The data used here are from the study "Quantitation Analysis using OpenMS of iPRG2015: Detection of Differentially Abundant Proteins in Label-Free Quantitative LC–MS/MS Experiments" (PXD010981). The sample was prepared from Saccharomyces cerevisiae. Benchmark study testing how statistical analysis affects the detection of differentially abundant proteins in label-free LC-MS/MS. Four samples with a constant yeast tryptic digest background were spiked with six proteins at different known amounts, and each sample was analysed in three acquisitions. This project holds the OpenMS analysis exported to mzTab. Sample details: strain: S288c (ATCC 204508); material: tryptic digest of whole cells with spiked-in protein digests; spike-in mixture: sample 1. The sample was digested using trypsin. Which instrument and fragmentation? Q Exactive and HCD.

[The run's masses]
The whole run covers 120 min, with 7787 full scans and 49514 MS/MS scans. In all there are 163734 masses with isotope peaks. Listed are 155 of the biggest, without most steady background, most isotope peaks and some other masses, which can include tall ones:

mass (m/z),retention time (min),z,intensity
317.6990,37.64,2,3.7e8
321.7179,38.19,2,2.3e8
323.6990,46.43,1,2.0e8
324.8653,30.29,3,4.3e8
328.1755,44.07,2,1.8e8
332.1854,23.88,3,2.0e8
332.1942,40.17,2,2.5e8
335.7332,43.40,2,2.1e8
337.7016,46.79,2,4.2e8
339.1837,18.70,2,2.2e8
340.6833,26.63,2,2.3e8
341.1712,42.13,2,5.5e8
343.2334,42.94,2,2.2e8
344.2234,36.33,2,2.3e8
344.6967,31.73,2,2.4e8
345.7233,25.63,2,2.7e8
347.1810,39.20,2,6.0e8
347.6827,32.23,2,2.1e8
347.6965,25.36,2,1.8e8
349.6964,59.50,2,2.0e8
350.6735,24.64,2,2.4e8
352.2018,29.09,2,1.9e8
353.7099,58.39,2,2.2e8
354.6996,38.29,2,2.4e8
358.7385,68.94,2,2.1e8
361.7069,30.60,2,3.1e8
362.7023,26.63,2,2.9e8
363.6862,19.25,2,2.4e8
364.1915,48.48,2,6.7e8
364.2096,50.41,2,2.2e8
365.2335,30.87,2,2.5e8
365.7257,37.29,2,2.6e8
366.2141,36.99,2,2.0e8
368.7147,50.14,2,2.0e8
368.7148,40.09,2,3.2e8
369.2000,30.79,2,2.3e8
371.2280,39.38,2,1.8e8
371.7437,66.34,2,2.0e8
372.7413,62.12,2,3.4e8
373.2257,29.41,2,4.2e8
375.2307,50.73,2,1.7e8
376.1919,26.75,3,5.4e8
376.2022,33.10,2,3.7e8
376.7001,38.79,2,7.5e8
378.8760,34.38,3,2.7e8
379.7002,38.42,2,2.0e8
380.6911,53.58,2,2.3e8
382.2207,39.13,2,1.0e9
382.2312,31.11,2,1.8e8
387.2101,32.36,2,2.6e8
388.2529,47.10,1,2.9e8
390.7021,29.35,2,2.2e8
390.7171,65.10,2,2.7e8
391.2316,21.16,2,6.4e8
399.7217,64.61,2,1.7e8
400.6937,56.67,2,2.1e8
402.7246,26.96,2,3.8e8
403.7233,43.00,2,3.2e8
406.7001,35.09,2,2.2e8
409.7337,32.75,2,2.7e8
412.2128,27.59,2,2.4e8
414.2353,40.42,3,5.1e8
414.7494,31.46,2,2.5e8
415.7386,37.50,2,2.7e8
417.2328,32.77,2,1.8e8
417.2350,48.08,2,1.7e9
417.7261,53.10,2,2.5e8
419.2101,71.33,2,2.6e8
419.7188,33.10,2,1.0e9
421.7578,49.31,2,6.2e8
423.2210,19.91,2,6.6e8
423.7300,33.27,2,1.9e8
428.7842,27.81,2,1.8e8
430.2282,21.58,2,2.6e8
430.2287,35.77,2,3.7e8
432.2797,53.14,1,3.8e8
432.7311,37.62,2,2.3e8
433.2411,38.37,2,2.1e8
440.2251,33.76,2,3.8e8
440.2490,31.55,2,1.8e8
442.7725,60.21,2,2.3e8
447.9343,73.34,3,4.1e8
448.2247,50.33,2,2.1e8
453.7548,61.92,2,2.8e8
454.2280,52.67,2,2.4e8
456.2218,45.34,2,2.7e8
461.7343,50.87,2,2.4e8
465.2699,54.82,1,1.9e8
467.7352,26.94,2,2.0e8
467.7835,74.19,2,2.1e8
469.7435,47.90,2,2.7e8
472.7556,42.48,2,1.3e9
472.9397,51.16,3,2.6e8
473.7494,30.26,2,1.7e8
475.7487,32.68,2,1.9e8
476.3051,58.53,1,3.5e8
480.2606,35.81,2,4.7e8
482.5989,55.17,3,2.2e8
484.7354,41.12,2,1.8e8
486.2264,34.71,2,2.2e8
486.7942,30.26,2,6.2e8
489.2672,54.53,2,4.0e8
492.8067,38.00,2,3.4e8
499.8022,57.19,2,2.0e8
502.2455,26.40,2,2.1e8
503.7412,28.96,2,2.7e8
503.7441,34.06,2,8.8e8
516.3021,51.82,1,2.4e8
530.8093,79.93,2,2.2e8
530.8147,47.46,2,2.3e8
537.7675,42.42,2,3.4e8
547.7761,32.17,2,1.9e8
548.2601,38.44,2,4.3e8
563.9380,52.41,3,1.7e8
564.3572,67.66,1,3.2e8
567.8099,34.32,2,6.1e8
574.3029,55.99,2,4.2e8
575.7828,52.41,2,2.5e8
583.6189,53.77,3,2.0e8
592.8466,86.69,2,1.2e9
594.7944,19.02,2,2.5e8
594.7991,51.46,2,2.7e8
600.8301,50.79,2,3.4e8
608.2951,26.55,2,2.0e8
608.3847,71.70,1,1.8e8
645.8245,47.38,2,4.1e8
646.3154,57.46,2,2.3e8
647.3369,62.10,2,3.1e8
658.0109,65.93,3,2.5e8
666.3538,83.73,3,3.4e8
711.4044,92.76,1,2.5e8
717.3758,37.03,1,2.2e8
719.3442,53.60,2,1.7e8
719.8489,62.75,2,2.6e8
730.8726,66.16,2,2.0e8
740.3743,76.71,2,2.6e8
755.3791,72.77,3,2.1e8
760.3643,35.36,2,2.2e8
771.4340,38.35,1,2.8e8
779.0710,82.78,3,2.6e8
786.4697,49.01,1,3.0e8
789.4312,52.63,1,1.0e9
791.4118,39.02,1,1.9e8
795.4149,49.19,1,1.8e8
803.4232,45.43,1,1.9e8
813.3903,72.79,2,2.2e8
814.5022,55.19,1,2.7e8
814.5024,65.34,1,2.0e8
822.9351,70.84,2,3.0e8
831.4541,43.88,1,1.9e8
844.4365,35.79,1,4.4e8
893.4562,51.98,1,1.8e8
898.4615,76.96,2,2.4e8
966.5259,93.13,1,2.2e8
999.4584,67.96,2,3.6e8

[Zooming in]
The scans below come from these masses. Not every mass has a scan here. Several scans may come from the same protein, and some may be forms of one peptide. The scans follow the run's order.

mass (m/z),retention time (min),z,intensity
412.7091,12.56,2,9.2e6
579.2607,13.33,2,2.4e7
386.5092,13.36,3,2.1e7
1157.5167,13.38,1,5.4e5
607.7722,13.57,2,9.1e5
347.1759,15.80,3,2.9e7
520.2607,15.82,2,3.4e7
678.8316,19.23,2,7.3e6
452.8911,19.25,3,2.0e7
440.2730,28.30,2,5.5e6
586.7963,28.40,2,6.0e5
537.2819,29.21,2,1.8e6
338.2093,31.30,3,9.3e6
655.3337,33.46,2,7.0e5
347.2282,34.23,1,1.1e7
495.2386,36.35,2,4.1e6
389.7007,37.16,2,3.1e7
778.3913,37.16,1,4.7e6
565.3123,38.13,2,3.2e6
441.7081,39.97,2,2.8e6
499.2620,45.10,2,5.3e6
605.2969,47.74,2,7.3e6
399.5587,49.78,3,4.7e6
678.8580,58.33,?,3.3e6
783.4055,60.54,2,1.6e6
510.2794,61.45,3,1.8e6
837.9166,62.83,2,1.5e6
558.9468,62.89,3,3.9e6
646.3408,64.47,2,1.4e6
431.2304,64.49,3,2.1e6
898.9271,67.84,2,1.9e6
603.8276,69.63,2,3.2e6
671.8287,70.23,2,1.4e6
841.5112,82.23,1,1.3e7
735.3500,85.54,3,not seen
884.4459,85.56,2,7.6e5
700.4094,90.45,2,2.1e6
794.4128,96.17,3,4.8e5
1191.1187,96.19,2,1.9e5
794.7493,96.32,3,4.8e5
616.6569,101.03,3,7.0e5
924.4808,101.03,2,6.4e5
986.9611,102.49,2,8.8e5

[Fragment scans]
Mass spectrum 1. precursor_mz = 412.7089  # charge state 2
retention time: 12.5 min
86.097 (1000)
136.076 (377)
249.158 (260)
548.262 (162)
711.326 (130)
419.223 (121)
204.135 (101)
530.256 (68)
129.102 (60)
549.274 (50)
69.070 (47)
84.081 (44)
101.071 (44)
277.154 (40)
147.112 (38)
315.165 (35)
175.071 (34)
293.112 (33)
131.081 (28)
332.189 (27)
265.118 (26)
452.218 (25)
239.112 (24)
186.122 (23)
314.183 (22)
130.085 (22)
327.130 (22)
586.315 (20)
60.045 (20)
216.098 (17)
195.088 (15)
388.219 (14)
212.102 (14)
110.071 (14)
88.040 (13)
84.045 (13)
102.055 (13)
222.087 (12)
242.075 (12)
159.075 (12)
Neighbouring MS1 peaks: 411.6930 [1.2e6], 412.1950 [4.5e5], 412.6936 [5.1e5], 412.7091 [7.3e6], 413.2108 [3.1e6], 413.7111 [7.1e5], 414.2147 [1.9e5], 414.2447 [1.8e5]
Proposed sequence: IYESQGK
Conf.: 0.99
Protein: Glucose-6-phosphate isomerase (PGI1, P12709)
Annotated peaks: imm. L/I 86.097; imm. Y 136.076; a2 249.158; y5 548.262; y6 711.326; y4 419.223; y2 204.135; y5-H2O 530.256; y1-H2O 129.102; imm. K-NH3 84.081; imm. Q 101.071; b2 277.154; y1 147.112; y3-NH3 315.165; int. YE 293.112; y3 332.189; int. YE-CO 265.118; y2-H2O 186.122; y3-H2O 314.183; y1-NH3 130.085; imm. S 60.045; int. SQ 216.098; imm. E-H2O 84.045; imm. E 102.055

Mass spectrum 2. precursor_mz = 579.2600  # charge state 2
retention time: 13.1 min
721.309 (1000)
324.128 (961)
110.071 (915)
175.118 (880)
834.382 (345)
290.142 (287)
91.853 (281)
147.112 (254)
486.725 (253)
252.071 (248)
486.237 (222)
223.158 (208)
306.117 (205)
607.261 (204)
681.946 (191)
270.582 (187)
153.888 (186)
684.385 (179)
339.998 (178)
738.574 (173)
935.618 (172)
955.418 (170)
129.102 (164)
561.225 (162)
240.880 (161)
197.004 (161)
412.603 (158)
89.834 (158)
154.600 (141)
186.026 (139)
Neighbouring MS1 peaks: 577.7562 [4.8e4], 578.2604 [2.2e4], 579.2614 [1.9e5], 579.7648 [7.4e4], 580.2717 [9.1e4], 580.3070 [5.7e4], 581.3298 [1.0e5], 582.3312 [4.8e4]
Proposed sequence: GEHINSTEDR
Conf.: 0.99
Protein: Glucose-6-phosphate isomerase (PGI1, P12709)
Annotated peaks: y6 721.309; b3 324.128; imm. H 110.071; y1 175.118; y7 834.382; y2 290.142; y8^2 486.237; b3-H2O 306.117; y5 607.261

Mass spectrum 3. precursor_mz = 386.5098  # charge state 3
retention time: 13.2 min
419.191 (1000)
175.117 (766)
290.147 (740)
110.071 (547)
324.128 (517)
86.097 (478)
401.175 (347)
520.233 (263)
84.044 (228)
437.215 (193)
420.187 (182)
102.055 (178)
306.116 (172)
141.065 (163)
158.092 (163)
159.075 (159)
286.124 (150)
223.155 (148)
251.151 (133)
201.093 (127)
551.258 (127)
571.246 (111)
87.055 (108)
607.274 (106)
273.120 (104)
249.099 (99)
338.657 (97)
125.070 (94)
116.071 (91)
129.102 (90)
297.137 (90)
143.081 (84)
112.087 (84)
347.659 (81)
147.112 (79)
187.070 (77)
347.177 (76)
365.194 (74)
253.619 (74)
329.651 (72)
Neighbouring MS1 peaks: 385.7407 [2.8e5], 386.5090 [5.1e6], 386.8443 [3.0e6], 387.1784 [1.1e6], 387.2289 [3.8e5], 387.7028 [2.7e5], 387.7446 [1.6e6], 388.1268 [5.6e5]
Same neutral mass as scan 2, at another charge and at about the same time. Recurring here: scan 2's b3, y1, y2 and y5.
Proposed sequence: GEHINSTEDR
Conf.: 0.99
Protein: Glucose-6-phosphate isomerase (PGI1, P12709)
Annotated peaks: y3 419.191; y1 175.117; y2 290.147; imm. H 110.071; b3 324.128; imm. L/I 86.097; y3-H2O 401.175; y4 520.233; imm. E-H2O 84.044; b4 437.215; imm. E 102.055; b3-H2O 306.116; y1-NH3 158.092; a2 159.075; int. HI-CO 223.155; int. HI 251.151; y3-H2O^2 201.093; b5 551.258; imm. N 87.055; y5 607.274; y2-NH3 273.120; imm. R-NH3 112.087; b2 187.070; int. HIN 365.194

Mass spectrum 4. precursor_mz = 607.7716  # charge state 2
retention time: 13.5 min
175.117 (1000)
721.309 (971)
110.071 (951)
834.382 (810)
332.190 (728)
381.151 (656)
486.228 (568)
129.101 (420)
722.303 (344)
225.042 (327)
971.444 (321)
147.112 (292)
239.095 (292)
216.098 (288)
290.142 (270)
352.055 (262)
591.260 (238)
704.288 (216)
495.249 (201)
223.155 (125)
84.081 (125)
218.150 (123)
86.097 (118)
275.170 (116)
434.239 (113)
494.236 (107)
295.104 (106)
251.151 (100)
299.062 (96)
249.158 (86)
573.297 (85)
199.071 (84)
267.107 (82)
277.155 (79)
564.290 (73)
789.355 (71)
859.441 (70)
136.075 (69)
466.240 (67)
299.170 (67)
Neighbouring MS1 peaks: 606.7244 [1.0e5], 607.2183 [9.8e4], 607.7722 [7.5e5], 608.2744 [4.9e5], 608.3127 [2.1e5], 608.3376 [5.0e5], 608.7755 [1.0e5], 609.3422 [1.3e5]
Against scan 3, the neutral mass is about 57.02 Da heavier. Recurring here: that scan's y1 and y2. Shifted by that mass: that scan's b3 to 381.151, b4 to 494.236.
Proposed sequence: (+57.02)-GEHINSTEDR
Conf.: 0.70
Protein: Glucose-6-phosphate isomerase (PGI1, P12709), if the peptide is right
Annotated peaks: y1 175.117; y6 721.309; imm. H 110.071; y7 834.382; b3 381.151; y8^2 486.228; y8 971.444; a2 216.098; y2 290.142; b5-NH3 591.260; y6-NH3 704.288; imm. L/I 86.097; b4 494.236; int. EH 267.107; a4 466.240

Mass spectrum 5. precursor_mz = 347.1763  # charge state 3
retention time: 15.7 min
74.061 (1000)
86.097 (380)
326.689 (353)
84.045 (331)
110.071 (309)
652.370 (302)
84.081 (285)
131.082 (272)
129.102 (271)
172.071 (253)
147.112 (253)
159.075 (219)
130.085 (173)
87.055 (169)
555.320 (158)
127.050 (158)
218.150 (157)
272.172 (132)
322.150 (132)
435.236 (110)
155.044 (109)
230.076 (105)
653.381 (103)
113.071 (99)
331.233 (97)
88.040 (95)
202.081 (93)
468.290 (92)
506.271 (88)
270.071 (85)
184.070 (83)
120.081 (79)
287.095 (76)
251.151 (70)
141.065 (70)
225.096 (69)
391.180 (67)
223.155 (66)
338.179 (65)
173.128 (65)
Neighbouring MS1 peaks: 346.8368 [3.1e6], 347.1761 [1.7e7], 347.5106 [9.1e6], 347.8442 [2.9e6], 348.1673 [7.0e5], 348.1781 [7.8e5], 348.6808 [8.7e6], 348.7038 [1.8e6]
Proposed sequence: TGNDPSHIAK
Conf.: 0.99
Protein: Glucose-6-phosphate isomerase (PGI1, P12709)
Annotated peaks: y1^2 74.061; imm. L/I 86.097; y6^2 326.689; imm. H 110.071; y6 652.370; imm. K-NH3 84.081; a2 131.082; y1-H2O 129.102; int. GN 172.071; y1 147.112; b2 159.075; y1-NH3 130.085; imm. N 87.055; y5 555.320; y2 218.150; int. PSH 322.150; int. ND 230.076; y3 331.233; imm. D 88.040; int. ND-CO 202.081; y4 468.290; int. PSHIA 506.271; int. GND 287.095; int. HI 251.151; b2-H2O 141.065; int. SH 225.096; int. HI-CO 223.155; int. SHI 338.179

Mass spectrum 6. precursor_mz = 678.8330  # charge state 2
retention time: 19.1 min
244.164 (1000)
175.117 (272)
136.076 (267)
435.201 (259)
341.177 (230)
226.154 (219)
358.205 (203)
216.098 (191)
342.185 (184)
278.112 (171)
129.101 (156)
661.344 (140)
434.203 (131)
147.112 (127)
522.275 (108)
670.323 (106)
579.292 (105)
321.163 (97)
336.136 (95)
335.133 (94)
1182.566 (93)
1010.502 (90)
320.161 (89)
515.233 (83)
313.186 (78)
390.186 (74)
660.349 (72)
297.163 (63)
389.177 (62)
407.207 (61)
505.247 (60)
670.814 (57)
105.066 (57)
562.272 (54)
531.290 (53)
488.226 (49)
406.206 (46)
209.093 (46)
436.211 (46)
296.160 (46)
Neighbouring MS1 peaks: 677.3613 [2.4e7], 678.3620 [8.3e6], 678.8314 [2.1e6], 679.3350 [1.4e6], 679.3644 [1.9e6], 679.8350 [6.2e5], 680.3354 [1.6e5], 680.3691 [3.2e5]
Proposed sequence: SQNPNRENLER
Conf.: 0.90
Protein: Cystathionine gamma-lyase (CYS3, P31373)
Annotated peaks: y1 175.117; b2 216.098; precursor-NH3^2 670.323; b10 1182.566; y8-NH3 1010.502; y4 531.290

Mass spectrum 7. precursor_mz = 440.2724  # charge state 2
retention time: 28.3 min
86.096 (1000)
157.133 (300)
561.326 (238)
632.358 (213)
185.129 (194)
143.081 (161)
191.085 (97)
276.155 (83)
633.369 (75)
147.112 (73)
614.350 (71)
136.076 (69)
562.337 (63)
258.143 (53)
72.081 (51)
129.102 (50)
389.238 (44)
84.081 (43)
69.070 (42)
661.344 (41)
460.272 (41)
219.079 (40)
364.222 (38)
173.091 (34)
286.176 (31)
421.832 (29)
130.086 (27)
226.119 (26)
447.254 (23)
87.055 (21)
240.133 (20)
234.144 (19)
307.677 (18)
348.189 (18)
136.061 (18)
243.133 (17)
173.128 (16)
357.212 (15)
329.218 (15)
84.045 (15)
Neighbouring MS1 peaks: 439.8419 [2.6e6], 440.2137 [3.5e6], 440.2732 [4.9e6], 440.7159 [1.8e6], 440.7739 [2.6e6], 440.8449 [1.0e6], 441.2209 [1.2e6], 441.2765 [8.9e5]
Proposed sequence: not identified

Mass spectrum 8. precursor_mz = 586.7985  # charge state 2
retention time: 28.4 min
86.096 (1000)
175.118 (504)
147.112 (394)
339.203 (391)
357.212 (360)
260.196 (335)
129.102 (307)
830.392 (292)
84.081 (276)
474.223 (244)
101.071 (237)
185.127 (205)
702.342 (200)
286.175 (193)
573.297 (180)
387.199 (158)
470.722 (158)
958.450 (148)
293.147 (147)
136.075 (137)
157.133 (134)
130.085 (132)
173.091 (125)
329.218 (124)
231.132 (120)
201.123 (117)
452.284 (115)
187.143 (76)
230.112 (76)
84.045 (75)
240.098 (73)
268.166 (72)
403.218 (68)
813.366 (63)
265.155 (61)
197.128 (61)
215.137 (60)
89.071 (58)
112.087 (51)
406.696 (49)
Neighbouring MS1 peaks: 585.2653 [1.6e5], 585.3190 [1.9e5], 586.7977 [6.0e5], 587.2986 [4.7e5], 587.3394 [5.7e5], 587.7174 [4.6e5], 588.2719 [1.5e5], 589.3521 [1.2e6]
Proposed sequence: ITQQEVSPDR
Conf.: 0.99
Protein: Flavin carrier protein 1 (FLC1, Q08967)
Annotated peaks: imm. L/I 86.096; y1 175.118; y7 830.392; y4 474.223; imm. Q 101.071; y6 702.342; y5 573.297; y3 387.199; y8-H2O^2 470.722; y8 958.450; a2 187.143; int. TQ 230.112; imm. E-H2O 84.045; y7-NH3 813.366; b2-H2O 197.128; b2 215.137; imm. R-NH3 112.087; y7-H2O^2 406.696

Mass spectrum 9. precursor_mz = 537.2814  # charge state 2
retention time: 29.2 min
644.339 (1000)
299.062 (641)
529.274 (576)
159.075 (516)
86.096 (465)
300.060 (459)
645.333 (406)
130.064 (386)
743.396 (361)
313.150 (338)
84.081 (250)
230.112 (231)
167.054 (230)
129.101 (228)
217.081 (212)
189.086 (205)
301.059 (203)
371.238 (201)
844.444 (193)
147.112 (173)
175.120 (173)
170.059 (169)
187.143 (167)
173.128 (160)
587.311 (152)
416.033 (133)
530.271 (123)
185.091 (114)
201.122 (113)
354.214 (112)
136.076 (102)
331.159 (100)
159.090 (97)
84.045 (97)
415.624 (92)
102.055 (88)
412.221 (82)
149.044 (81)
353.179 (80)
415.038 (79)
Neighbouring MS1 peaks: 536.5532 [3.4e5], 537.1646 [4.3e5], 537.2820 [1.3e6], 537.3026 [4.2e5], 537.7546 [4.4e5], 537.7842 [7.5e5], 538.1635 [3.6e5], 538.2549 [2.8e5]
Proposed sequence: TGATVGSEPVR
Conf.: 0.99
Protein: Bud site selection protein 27 (BUD27, P43573)
Annotated peaks: y6 644.339; b2 159.075; y7 743.396; b4-H2O 313.150; b3 230.112; y3 371.238; y8 844.444; y1 175.120; y5 587.311; y3-NH3 354.214; b4 331.159; imm. E-H2O 84.045; imm. E 102.055; b5-H2O 412.221

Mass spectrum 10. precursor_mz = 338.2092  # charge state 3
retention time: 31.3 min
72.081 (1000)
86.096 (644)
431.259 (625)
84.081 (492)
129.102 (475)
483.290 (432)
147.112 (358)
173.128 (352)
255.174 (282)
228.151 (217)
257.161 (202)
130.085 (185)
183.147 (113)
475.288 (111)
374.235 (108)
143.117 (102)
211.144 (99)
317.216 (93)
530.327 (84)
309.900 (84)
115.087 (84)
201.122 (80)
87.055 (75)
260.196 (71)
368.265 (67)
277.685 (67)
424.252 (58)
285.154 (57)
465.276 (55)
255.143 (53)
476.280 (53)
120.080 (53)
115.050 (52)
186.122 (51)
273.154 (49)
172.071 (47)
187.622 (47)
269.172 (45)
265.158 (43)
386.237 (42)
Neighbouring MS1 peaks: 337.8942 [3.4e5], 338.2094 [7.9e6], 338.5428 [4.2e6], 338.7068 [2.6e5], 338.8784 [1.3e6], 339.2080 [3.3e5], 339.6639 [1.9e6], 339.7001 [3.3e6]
Proposed sequence: SGKPLVGGGIK
Conf.: 0.99
Protein: Translation machinery-associated protein 7 (TMA7, Q3E764)
Annotated peaks: imm. V 72.081; imm. L/I 86.096; y5 431.259; imm. K-NH3 84.081; y1-H2O 129.102; b5 483.290; y1 147.112; y1-NH3 130.085; int. PL-CO 183.147; y4 374.235; int. PL 211.144; y3 317.216; y6 530.327; int. GG-CO 87.055; y2 260.196; int. PLVGG 424.252; int. GGGI 285.154; b5-H2O 465.276; b3-H2O 255.143; int. GG 115.050; int. GK 186.122; b3 273.154; int. GGG 172.071; y4^2 187.622

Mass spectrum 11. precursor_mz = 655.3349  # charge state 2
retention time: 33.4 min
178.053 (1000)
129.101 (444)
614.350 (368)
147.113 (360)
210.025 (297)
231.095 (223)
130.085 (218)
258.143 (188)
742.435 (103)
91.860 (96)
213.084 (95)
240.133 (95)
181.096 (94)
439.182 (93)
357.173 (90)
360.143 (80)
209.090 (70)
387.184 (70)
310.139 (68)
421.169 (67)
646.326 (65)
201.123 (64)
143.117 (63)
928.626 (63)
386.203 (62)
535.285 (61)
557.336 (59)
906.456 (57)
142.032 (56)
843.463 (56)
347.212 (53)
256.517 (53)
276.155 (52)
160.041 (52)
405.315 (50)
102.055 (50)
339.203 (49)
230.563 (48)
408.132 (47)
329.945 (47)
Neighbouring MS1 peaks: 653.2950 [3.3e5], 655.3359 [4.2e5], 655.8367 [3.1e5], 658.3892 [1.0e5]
Proposed sequence: (-17.03)-QPTEEKPIQEK
Conf.: 0.99
Protein: Ribosome biogenesis protein 15 (NOP15, P53927)
Annotated peaks: y1-H2O 129.101; y5 614.350; y1 147.113; y1-NH3 130.085; y2-H2O 258.143; a2 181.096; b4 439.182; int. TEE 360.143; b2 209.090; y3-NH3 387.184; b3 310.139; b4-H2O 421.169; precursor-H2O^2 646.326; y3-H2O 386.203; b8 906.456; y2 276.155; imm. E 102.055; int. PIQ 339.203

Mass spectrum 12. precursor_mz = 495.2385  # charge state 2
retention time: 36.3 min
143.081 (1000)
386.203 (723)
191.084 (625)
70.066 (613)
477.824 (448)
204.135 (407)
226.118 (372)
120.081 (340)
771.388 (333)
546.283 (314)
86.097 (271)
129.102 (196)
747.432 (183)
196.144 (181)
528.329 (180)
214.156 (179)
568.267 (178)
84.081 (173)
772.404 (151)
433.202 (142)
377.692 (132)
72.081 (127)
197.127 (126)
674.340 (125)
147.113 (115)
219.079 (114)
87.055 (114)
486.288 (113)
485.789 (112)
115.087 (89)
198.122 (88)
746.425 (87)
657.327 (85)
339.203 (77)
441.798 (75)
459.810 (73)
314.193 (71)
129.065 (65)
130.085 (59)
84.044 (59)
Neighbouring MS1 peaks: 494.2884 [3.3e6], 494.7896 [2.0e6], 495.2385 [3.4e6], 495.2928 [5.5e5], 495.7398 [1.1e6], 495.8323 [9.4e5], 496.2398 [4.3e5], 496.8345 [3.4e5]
Proposed sequence: SMPQLNDGK
Conf.: 0.99
Protein: Histone H1 (HHO1, P53551)
Annotated peaks: y7^2 386.203; a2 191.084; imm. P 70.066; y2 204.135; int. PQ 226.118; y7 771.388; y5 546.283; imm. L/I 86.097; y1-H2O 129.102; int. PQLND 568.267; imm. K-NH3 84.081; y4 433.202; y7-NH3^2 377.692; y6 674.340; y1 147.113; b2 219.079; imm. N 87.055; int. PQ-CO 198.122; y6-NH3 657.327; int. PQL 339.203; y1-NH3 130.085; imm. Q-NH3 84.044

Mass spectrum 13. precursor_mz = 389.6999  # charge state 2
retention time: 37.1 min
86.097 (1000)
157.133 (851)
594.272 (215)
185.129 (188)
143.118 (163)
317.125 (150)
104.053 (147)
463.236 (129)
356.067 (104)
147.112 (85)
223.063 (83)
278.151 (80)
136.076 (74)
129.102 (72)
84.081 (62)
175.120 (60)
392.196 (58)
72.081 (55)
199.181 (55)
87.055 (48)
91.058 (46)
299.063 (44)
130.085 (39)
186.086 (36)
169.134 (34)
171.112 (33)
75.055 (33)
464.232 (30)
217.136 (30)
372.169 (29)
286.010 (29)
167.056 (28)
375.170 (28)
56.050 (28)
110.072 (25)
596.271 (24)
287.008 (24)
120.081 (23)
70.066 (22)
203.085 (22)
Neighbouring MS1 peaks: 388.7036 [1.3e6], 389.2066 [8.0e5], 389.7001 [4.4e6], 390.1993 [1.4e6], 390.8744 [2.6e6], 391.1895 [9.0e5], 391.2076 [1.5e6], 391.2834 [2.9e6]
Proposed sequence: ALMANMK
Conf.: 0.99
Protein: Translation machinery-associated protein 7 (TMA7, Q3E764)
Annotated peaks: imm. L/I 86.097; a2 157.133; y5 594.272; b2 185.129; int. MAN 317.125; imm. M 104.053; y4 463.236; y1 147.112; y2 278.151; y1-H2O 129.102; imm. K-NH3 84.081; y3 392.196; imm. N 87.055; y1-NH3 130.085; int. AN 186.086; y3-NH3 375.170; int. MA 203.085

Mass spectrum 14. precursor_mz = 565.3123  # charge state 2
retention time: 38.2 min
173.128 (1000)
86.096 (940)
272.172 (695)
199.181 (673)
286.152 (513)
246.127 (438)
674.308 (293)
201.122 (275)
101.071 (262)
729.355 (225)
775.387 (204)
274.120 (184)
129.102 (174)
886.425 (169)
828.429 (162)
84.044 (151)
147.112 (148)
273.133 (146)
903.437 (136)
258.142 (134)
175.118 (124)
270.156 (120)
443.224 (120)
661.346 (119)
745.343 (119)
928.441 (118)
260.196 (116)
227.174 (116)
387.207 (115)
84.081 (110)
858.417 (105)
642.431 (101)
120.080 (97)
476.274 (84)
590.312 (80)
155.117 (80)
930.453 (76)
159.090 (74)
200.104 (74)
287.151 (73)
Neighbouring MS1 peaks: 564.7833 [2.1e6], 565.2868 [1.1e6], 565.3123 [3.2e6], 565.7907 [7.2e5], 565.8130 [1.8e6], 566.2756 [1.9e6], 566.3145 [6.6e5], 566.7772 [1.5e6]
Proposed sequence: LIQNANSELK
Conf.: 0.99
Protein: Urea amidolyase (DUR1,2, P32528)
Annotated peaks: imm. L/I 86.096; a2 199.181; imm. Q 101.071; y7 775.387; y1-H2O 129.102; y8-NH3 886.425; imm. E-H2O 84.044; y1 147.112; y8 903.437; y8-H2O^2 443.224; y6 661.346; y2 260.196; b2 227.174; imm. K-NH3 84.081; y4 476.274; y5 590.312; y5-NH3^2 287.151

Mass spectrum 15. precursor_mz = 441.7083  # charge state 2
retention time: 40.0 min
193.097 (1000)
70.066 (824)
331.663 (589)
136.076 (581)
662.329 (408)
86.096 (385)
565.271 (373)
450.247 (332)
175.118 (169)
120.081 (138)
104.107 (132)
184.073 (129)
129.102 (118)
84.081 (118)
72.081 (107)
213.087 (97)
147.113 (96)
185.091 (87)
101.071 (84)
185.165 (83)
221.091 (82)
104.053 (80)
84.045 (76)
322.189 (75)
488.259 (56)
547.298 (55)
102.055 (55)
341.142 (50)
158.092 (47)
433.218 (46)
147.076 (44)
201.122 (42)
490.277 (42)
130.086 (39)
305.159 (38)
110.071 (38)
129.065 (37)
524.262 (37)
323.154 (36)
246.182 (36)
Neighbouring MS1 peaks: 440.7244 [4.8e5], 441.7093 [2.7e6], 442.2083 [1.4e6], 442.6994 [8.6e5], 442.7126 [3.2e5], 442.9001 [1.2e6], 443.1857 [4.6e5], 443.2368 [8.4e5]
Proposed sequence: GYPDQFR
Conf.: 0.99
Protein: Glycogen [starch] synthase isoform 2 (GSY2, P27472)
Annotated peaks: a2 193.097; imm. P 70.066; y5^2 331.663; imm. Y 136.076; y5 662.329; y4 565.271; y3 450.247; y1 175.118; imm. F 120.081; int. PD 213.087; int. PD-CO 185.091; imm. Q 101.071; b2 221.091; imm. Q-NH3 84.045; y2 322.189; int. PDQ 341.142; y1-NH3 158.092; y3-NH3 433.218; y2-NH3 305.159; y5-NH3^2 323.154

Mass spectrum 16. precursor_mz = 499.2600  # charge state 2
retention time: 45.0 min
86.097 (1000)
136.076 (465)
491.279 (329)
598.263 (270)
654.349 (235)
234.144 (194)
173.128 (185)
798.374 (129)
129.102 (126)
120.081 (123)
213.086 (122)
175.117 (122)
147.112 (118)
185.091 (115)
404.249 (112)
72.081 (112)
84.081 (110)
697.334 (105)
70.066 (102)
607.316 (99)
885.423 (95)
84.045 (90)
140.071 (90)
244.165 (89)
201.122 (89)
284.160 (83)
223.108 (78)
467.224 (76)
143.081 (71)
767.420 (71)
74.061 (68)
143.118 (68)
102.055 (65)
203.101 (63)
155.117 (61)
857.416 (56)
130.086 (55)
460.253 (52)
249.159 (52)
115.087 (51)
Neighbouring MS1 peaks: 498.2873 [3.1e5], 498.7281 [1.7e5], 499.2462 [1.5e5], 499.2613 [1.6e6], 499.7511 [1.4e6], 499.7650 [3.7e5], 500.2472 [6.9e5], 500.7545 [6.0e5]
Proposed sequence: ETLYSGISK
Conf.: 0.90
Protein: Elongator complex protein 1 (IKI3, Q06706)
Annotated peaks: imm. L/I 86.097; imm. Y 136.076; y5 491.279; y6 654.349; y2 234.144; int. IS-CO 173.128; y1-H2O 129.102; b2-H2O 213.086; y1 147.112; y4 404.249; imm. K-NH3 84.081; imm. E-H2O 84.045; int. IS 201.122; y7 767.420; imm. T 74.061; a1 102.055; a2 203.101; y1-NH3 130.086

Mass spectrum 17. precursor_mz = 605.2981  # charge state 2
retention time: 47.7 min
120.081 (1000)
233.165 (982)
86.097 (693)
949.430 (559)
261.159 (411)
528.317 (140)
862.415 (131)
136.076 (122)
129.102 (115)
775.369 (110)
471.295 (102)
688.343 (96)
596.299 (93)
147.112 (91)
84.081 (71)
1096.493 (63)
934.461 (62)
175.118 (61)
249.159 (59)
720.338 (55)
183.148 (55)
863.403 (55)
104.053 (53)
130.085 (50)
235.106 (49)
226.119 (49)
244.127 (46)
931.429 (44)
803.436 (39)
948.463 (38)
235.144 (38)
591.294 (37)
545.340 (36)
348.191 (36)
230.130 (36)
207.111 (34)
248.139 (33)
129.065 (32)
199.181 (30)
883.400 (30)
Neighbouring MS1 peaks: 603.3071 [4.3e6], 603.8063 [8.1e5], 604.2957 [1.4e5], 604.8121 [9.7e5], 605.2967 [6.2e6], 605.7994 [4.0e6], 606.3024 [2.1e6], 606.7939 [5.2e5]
Proposed sequence: LFSSSC(+57.02)GPINK
Conf.: 0.99
Protein: Nucleolar protein 12 (NOP12, Q08208)
Annotated peaks: imm. F 120.081; a2 233.165; imm. L/I 86.097; b9 949.430; b2 261.159; y5 528.317; y8 862.415; y1-H2O 129.102; y7 775.369; y4 471.295; y6 688.343; precursor-H2O^2 596.299; y1 147.112; imm. K-NH3 84.081; y10 1096.493; y1-NH3 130.085; int. FS 235.106; y2-NH3 244.127; b9-H2O 931.429; b3 348.191; int. FS-CO 207.111

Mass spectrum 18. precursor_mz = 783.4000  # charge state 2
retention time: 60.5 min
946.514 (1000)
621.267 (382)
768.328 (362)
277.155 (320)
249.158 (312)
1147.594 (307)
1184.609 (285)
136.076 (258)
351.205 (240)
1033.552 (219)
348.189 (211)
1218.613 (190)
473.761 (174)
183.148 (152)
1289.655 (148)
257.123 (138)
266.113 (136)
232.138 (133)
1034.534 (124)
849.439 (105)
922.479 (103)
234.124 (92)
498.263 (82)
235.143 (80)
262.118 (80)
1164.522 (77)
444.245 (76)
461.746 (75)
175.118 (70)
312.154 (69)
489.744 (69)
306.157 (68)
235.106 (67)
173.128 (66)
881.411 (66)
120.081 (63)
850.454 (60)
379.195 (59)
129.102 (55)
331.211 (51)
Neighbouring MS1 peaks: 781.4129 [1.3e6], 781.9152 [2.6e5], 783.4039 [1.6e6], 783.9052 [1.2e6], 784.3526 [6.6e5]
Proposed sequence: IYAANSPGGYQLVGR
Conf.: 0.99
Protein: Urea amidolyase (DUR1,2, P32528)
Annotated peaks: y9 946.514; b2 277.155; a2 249.158; y11 1147.594; imm. Y 136.076; y10 1033.552; b3 348.189; y12 1218.613; y9^2 473.761; y13 1289.655; int. AAN 257.123; y2 232.138; y1 175.118; int. YA 235.106; y3 331.211

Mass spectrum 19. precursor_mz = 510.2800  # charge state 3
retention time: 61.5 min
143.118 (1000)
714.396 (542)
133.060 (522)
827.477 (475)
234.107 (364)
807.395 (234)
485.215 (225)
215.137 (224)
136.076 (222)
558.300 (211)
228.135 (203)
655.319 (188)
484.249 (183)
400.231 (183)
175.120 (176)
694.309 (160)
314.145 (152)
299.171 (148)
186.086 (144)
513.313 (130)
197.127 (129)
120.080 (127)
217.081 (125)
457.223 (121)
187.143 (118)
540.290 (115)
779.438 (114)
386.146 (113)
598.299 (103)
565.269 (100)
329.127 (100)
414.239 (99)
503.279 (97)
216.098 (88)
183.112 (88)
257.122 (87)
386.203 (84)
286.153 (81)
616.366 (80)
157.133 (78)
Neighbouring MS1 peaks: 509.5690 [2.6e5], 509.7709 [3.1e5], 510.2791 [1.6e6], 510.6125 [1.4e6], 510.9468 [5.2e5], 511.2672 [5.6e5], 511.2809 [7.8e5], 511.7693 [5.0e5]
Proposed sequence: unknown

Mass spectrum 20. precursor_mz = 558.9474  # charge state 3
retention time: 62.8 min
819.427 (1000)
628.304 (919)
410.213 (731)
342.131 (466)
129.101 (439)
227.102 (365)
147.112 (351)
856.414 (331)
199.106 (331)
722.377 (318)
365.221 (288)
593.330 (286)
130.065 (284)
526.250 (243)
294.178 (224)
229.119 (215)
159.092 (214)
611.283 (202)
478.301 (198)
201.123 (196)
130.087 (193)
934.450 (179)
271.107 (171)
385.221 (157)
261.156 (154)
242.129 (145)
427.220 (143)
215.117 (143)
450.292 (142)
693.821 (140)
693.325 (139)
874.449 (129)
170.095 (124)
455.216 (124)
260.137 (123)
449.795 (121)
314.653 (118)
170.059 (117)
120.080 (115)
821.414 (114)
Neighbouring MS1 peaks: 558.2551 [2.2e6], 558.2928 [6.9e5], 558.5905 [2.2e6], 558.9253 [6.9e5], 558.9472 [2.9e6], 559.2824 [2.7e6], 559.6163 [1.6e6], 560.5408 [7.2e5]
Proposed sequence: KQQQDLDPEDIAFK
Conf.: 0.99
Protein: Translation machinery-associated protein 7 (TMA7, Q3E764)
Annotated peaks: y7 819.427; b5 628.304; y7^2 410.213; int. DPE 342.131; y1-H2O 129.101; int. PE 227.102; y1 147.112; b7 856.414; int. PE-CO 199.106; y6 722.377; y3 365.221; y5 593.330; int. PEDIA 526.250; y2 294.178; int. DL 229.119; b5-NH3 611.283; y4 478.301; int. DL-CO 201.123; y1-NH3 130.087; y8 934.450; b3 385.221; int. LDPE 455.216; b5^2 314.653; b2-H2O^2 120.080

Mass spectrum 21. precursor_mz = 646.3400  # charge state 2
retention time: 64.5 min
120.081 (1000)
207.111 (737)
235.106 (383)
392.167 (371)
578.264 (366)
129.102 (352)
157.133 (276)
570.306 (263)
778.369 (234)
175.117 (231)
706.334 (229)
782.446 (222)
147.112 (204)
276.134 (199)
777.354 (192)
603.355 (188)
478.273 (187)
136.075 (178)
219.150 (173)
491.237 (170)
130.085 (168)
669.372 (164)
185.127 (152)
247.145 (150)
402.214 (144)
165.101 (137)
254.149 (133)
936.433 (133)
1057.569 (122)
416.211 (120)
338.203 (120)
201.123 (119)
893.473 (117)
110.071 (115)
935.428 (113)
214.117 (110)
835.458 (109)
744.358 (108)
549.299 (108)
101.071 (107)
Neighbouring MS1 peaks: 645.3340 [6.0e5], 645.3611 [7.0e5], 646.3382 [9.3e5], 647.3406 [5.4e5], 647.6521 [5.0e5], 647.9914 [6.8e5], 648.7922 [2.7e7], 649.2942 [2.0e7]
Proposed sequence: SFFQLVHQGTK
Conf.: 0.99
Protein: Glucose-6-phosphate isomerase (PGI1, P12709)
Annotated peaks: imm. F 120.081; a2 207.111; b2 235.106; y1-H2O 129.102; y5 570.306; y7 782.446; y1 147.112; int. FQ 276.134; int. QLVH 478.273; y1-NH3 130.085; y6 669.372; y9 1057.569; y4-NH3 416.211; y8-NH3 893.473; imm. H 110.071; imm. Q 101.071

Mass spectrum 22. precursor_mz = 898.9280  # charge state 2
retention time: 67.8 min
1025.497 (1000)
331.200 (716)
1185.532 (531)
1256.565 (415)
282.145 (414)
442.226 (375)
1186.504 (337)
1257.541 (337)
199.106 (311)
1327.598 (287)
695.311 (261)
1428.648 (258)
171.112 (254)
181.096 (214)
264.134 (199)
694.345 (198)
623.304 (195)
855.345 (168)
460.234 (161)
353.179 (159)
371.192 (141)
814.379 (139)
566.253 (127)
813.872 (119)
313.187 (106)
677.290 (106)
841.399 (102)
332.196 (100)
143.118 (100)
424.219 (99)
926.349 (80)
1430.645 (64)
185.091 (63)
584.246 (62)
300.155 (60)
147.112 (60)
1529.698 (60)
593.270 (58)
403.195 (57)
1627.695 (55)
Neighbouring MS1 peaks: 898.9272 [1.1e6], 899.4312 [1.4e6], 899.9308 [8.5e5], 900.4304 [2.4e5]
Proposed sequence: GLPTTAAC(+57.02)PSFAYEPSK
Conf.: 0.99
Protein: Urea amidolyase (DUR1,2, P32528)
Annotated peaks: y9 1025.497; y3 331.200; y10 1185.532; y11 1256.565; int. PTT-H2O 282.145; y4-H2O 442.226; int. PT 199.106; y12 1327.598; y13 1428.648; b2 171.112; int. PT-H2O 181.096; y6 694.345; y5 623.304; y4 460.234; int. PTTA 371.192; y15^2 M+1 814.379; y15^2 813.872; y3-H2O 313.187; y7 841.399; a2 143.118; int. PS 185.091; int. PTT 300.155; y1 147.112; y14 1529.698; y10^2 593.270; int. PSFA 403.195

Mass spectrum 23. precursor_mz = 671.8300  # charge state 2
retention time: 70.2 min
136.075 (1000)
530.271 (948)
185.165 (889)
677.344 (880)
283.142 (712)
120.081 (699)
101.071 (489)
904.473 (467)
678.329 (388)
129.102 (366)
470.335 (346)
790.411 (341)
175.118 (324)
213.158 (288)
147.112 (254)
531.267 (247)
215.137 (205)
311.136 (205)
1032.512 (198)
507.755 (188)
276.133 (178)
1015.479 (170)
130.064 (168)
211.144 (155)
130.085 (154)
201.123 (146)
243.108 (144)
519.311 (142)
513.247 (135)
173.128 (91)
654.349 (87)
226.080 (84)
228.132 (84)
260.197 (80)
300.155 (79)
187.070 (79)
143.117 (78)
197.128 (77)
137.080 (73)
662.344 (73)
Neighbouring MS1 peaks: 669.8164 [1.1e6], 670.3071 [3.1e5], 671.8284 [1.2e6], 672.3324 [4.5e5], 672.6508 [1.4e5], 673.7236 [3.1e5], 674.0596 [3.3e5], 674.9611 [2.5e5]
Proposed sequence: YFQNIFPNGSR
Conf.: 0.99
Protein: Urea amidolyase (DUR1,2, P32528)
Annotated peaks: imm. Y 136.075; y5 530.271; y6 677.344; a2 283.142; imm. F 120.081; imm. Q 101.071; y8 904.473; y7 790.411; y1 175.118; b2 311.136; y9 1032.512; y9-H2O^2 507.755; int. FQ 276.133; y9-NH3 1015.479; int. QN 243.108; y5-NH3 513.247; int. NI 228.132; imm. Y M+1 137.080

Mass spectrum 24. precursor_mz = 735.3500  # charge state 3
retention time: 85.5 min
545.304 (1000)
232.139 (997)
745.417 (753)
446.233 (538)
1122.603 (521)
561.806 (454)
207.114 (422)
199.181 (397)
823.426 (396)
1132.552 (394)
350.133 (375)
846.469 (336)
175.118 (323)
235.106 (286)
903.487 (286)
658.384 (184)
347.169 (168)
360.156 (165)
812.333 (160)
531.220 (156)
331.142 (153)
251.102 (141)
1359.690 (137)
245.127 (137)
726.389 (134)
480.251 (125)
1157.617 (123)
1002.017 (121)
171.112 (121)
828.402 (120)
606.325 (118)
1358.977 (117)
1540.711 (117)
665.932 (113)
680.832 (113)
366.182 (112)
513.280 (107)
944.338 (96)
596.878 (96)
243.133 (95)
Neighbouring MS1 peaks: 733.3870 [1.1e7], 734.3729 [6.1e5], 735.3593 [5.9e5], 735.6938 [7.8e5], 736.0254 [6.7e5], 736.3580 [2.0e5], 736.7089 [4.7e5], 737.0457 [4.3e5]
Proposed sequence: MAQGPTLEPFDNGTSLVVDGR
Conf.: 0.90
Protein: Elongator complex protein 1 (IKI3, Q06706)
Annotated peaks: y5 545.304; y2 232.139; y7 745.417; y4 446.233; y11 1132.552; y8 846.469; y1 175.118; y9 903.487; y6 658.384; y3 347.169; int. PFD 360.156; int. PFDNG 531.220; b3 331.142; int. PF 245.127; b8 828.402; int. LE 243.133

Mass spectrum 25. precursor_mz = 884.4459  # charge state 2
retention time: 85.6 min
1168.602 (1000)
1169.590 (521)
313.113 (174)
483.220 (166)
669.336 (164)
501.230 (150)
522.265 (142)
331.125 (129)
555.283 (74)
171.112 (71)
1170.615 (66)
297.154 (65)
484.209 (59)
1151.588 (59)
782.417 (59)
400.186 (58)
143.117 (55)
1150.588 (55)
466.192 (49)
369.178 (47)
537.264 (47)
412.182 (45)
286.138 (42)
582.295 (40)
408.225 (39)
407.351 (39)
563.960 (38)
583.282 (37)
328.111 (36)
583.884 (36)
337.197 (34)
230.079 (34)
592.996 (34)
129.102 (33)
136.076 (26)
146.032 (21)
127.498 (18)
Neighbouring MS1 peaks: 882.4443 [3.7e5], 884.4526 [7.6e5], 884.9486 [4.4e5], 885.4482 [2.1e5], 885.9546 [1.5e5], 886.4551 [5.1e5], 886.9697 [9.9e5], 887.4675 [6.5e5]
Proposed sequence: AVDNTVPSTTLFNFGGK
Conf.: 0.99
Protein: Nucleoporin NUP1 (NUP1, P20676)
Annotated peaks: y11 1168.602; int. DNT-H2O 313.113; b5-H2O 483.220; y6 669.336; b5 501.230; y5 522.265; int. DNT 331.125; b2 171.112; b5-NH3 484.209; y11-NH3 1151.588; y7 782.417; b4 400.186; a2 143.117; y11-H2O 1150.588; b3 286.138; b6-H2O 582.295; y4 408.225; b6-NH3 583.282; int. DN 230.079; y1-H2O 129.102

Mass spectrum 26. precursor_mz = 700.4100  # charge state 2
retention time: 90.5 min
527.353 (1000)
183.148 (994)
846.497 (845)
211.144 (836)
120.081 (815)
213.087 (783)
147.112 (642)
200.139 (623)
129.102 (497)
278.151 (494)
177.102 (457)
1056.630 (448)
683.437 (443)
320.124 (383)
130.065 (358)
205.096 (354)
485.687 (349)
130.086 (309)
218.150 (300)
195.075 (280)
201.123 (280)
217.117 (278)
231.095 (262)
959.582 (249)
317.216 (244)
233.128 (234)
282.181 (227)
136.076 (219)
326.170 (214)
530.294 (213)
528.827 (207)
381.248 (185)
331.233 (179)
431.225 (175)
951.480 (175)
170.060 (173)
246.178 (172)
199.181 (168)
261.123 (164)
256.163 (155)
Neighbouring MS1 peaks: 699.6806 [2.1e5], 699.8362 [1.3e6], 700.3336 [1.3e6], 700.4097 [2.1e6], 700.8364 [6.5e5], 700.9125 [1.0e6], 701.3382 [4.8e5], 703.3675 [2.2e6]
Proposed sequence: ETLPLYGVPIAVK
Conf.: 0.99
Protein: Urea amidolyase (DUR1,2, P32528)
Annotated peaks: y5 527.353; y8 846.497; b2-H2O 213.087; y1 147.112; y1-H2O 129.102; y10 1056.630; y7 683.437; y1-NH3 130.086; b2 231.095; y9 959.582; y3 317.216; int. PIA 282.181; imm. Y 136.076; b3-H2O 326.170; int. PLYGV 530.294; y10^2 528.827; int. VPIA 381.248; int. PLYG 431.225; y2 246.178

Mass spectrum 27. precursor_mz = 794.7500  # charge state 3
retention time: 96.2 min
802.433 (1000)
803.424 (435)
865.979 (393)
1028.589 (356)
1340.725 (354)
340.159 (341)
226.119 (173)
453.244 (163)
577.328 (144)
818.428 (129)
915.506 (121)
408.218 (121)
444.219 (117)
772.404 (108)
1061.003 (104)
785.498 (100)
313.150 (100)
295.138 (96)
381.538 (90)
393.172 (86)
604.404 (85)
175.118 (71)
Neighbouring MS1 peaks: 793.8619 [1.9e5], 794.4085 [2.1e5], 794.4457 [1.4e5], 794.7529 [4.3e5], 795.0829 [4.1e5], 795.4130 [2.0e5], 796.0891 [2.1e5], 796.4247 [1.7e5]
Proposed sequence: SVEC(+57.02)LPQNIPQSLIPQISETK selected as M+1
Conf.: 0.85
Protein: Urea amidolyase (DUR1,2, P32528)
Annotated peaks: y7 802.433; y9 1028.589; y12 1340.725; int. PQN 340.159; int. PQ 226.119; int. LPQN 453.244; y5 577.328; y8 915.506; int. PQS 313.150; int. PQS-H2O 295.138

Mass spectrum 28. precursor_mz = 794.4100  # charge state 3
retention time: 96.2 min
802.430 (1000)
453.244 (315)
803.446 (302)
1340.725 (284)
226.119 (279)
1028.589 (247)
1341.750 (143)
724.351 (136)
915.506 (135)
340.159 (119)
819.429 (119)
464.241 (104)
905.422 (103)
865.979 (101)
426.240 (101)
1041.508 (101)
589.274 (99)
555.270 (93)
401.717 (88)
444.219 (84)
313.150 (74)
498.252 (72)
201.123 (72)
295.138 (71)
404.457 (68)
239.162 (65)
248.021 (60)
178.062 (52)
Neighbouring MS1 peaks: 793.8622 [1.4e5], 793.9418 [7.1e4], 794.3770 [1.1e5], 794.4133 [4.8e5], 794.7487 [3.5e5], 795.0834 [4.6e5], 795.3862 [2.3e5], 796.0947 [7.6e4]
Proposed sequence: SVEC(+57.02)LPQNIPQSLIPQISETK
Conf.: 0.90
Protein: Urea amidolyase (DUR1,2, P32528)
Annotated peaks: y7 802.430; int. LPQN 453.244; y12 1340.725; int. PQ 226.119; y9 1028.589; y8 915.506; int. PQN 340.159; y4 464.241; b9 1041.508; b5 589.274; y7^2 401.717; int. PQS 313.150; int. SL 201.123; int. PQS-H2O 295.138

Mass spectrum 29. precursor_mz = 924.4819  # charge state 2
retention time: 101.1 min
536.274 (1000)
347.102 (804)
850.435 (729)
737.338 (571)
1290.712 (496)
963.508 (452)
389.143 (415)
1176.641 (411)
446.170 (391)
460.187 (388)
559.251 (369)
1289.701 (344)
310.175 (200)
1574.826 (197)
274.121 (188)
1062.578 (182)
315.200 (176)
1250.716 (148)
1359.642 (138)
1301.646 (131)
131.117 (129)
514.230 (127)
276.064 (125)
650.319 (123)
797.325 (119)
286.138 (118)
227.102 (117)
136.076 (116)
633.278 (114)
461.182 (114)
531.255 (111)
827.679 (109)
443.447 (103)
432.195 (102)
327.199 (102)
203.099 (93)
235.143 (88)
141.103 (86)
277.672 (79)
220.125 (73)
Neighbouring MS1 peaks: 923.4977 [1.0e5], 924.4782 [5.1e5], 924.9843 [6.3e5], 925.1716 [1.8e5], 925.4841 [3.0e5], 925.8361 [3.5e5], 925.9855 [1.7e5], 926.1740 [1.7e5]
Proposed sequence: IC(+57.02)DAVLNVLLSNPEYK
Conf.: 0.99
Protein: Elongator complex protein 1 (IKI3, Q06706)
Annotated peaks: y4 536.274; int. C(+57.02)DA 347.102; y7 850.435; y6 737.338; y11 M+1 1290.712; y8 963.508; b3 389.143; y10 1176.641; int. C(+57.02)DAV 446.170; b4 460.187; b5 559.251; y11 1289.701; y2 310.175; y14 1574.826; b2 274.121; y9 1062.578; int. C(+57.02)D 276.064; y5 650.319; int. DAV 286.138; int. PE 227.102; imm. Y 136.076; y5-NH3 633.278; a5 531.255; int. VLN 327.199

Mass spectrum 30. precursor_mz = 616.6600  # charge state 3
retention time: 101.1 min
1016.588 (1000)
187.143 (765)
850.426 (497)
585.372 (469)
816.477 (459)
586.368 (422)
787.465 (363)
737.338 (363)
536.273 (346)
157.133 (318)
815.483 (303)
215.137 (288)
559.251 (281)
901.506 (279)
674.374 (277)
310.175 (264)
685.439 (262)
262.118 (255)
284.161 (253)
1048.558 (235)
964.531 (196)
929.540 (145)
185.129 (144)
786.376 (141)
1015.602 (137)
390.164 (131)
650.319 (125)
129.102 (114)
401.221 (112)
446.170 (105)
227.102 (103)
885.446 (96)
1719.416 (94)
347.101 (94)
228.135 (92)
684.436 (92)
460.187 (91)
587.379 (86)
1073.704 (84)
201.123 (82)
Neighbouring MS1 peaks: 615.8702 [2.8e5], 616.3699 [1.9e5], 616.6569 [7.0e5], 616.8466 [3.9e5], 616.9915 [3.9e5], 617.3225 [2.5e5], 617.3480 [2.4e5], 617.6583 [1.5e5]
Same neutral mass as scan 29, in a different charge state and at about the same time. Recurring here: scan 29's b4, b5, y2, y4, y5, y6 and y7.
Proposed sequence: IC(+57.02)DAVLNVLLSNPEYK
Conf.: 0.90
Protein: Elongator complex protein 1 (IKI3, Q06706)
Annotated peaks: y7 850.426; y6 737.338; y4 536.273; b5 559.251; y2 310.175; b7 786.376; int. PEY 390.164; y5 650.319; y1-H2O 129.102; int. C(+57.02)DAV 446.170; b8 885.446; int. C(+57.02)DA 347.101; b4 460.187

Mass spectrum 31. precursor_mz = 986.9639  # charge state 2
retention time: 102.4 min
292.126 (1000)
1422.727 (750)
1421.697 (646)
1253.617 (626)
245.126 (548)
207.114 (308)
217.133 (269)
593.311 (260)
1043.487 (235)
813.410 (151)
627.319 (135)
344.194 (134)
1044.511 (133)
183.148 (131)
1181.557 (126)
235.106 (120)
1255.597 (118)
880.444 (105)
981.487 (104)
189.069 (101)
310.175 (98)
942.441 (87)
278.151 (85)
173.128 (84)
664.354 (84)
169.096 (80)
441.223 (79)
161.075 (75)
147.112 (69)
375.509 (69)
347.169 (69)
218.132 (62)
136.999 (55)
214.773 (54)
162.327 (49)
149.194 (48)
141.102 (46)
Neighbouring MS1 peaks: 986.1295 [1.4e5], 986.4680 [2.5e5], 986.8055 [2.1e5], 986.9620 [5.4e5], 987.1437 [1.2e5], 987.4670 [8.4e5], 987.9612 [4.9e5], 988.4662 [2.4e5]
Proposed sequence: SFGMEPAPLTEMQIYMK
Conf.: 0.99
Protein: Elongator complex protein 1 (IKI3, Q06706)
Annotated peaks: b3 292.126; y12 1421.697; y10 1253.617; a2 207.114; y8 1043.487; y6 813.410; y10^2 627.319; b2 235.106; int. GM 189.069; y7 942.441; y2 278.151; int. PA 169.096; y3 441.223; int. GM-CO 161.075; y1 147.112; int. PA-CO 141.102

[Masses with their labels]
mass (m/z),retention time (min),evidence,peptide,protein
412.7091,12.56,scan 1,IYESQGK,PGI1
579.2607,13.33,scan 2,GEHINSTEDR,PGI1
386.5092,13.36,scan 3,GEHINSTEDR,PGI1
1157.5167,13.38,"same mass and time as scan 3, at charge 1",GEHINSTEDR,PGI1
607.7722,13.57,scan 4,(+57.02)-GEHINSTEDR (uncertain),"PGI1, if the peptide is right"
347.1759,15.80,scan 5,TGNDPSHIAK,PGI1
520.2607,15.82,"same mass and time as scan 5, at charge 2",TGNDPSHIAK,PGI1
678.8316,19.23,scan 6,SQNPNRENLER,CYS3
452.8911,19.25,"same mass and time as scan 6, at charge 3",SQNPNRENLER,CYS3
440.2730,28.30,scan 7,no label,-
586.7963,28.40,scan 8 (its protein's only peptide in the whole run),ITQQEVSPDR,FLC1 (rests on one peptide)
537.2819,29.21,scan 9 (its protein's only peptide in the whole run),TGATVGSEPVR,BUD27 (rests on one peptide)
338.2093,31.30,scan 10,SGKPLVGGGIK,TMA7
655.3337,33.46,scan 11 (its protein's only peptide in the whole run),(-17.03)-QPTEEKPIQEK,NOP15 (rests on one peptide)
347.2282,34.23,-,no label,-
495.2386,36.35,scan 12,SMPQLNDGK,HHO1
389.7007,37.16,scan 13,ALMANMK,TMA7
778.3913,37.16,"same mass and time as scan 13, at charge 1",ALMANMK,TMA7
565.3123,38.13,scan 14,LIQNANSELK,"DUR1,2"
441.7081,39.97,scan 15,GYPDQFR,GSY2
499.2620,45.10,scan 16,ETLYSGISK,IKI3
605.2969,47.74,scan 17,LFSSSC(+57.02)GPINK,NOP12
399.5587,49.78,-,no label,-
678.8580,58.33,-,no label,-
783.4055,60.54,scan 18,IYAANSPGGYQLVGR,"DUR1,2"
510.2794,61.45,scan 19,no label,-
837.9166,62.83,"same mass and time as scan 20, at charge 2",KQQQDLDPEDIAFK,TMA7
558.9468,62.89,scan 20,KQQQDLDPEDIAFK,TMA7
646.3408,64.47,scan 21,SFFQLVHQGTK,PGI1
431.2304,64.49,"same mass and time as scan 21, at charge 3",SFFQLVHQGTK,PGI1
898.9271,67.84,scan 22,GLPTTAAC(+57.02)PSFAYEPSK,"DUR1,2"
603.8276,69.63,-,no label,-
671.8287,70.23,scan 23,YFQNIFPNGSR,"DUR1,2"
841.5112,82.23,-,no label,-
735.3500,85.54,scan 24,MAQGPTLEPFDNGTSLVVDGR,IKI3
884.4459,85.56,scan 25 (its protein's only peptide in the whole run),AVDNTVPSTTLFNFGGK,NUP1 (rests on one peptide)
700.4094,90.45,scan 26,ETLPLYGVPIAVK,"DUR1,2"
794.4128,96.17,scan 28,SVEC(+57.02)LPQNIPQSLIPQISETK,"DUR1,2"
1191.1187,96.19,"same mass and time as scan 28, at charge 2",SVEC(+57.02)LPQNIPQSLIPQISETK,"DUR1,2"
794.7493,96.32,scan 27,SVEC(+57.02)LPQNIPQSLIPQISETK selected as M+1,"DUR1,2"
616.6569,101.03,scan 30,IC(+57.02)DAVLNVLLSNPEYK,IKI3
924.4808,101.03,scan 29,IC(+57.02)DAVLNVLLSNPEYK,IKI3
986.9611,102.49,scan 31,SFGMEPAPLTEMQIYMK,IKI3

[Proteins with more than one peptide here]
- Scans 1, 2, 3, 5 and 21: 4 peptides of Glucose-6-phosphate isomerase (PGI1, P12709). These scans cover residues 24-30, 96-105, 241-250 and 399-409 of its 554 residues. Scan 4 may belong here too.
- Scans 10, 13 and 20: 3 peptides of Translation machinery-associated protein 7 (TMA7, Q3E764). These scans cover residues 17-30 and 42-59 of its 64 residues.
- Scans 14, 18, 22, 23, 26, 27 and 28: 6 peptides of Urea amidolyase (DUR1,2, P32528). These scans cover residues 75-87, 94-110, 455-465, 1239-1259, 1632-1646 and 1737-1746 of its 1835 residues.
- Scans 16, 24, 29, 30 and 31: 4 peptides of Elongator complex protein 1 (IKI3, Q06706). These scans cover residues 428-448, 819-844 and 858-873 of its 1349 residues.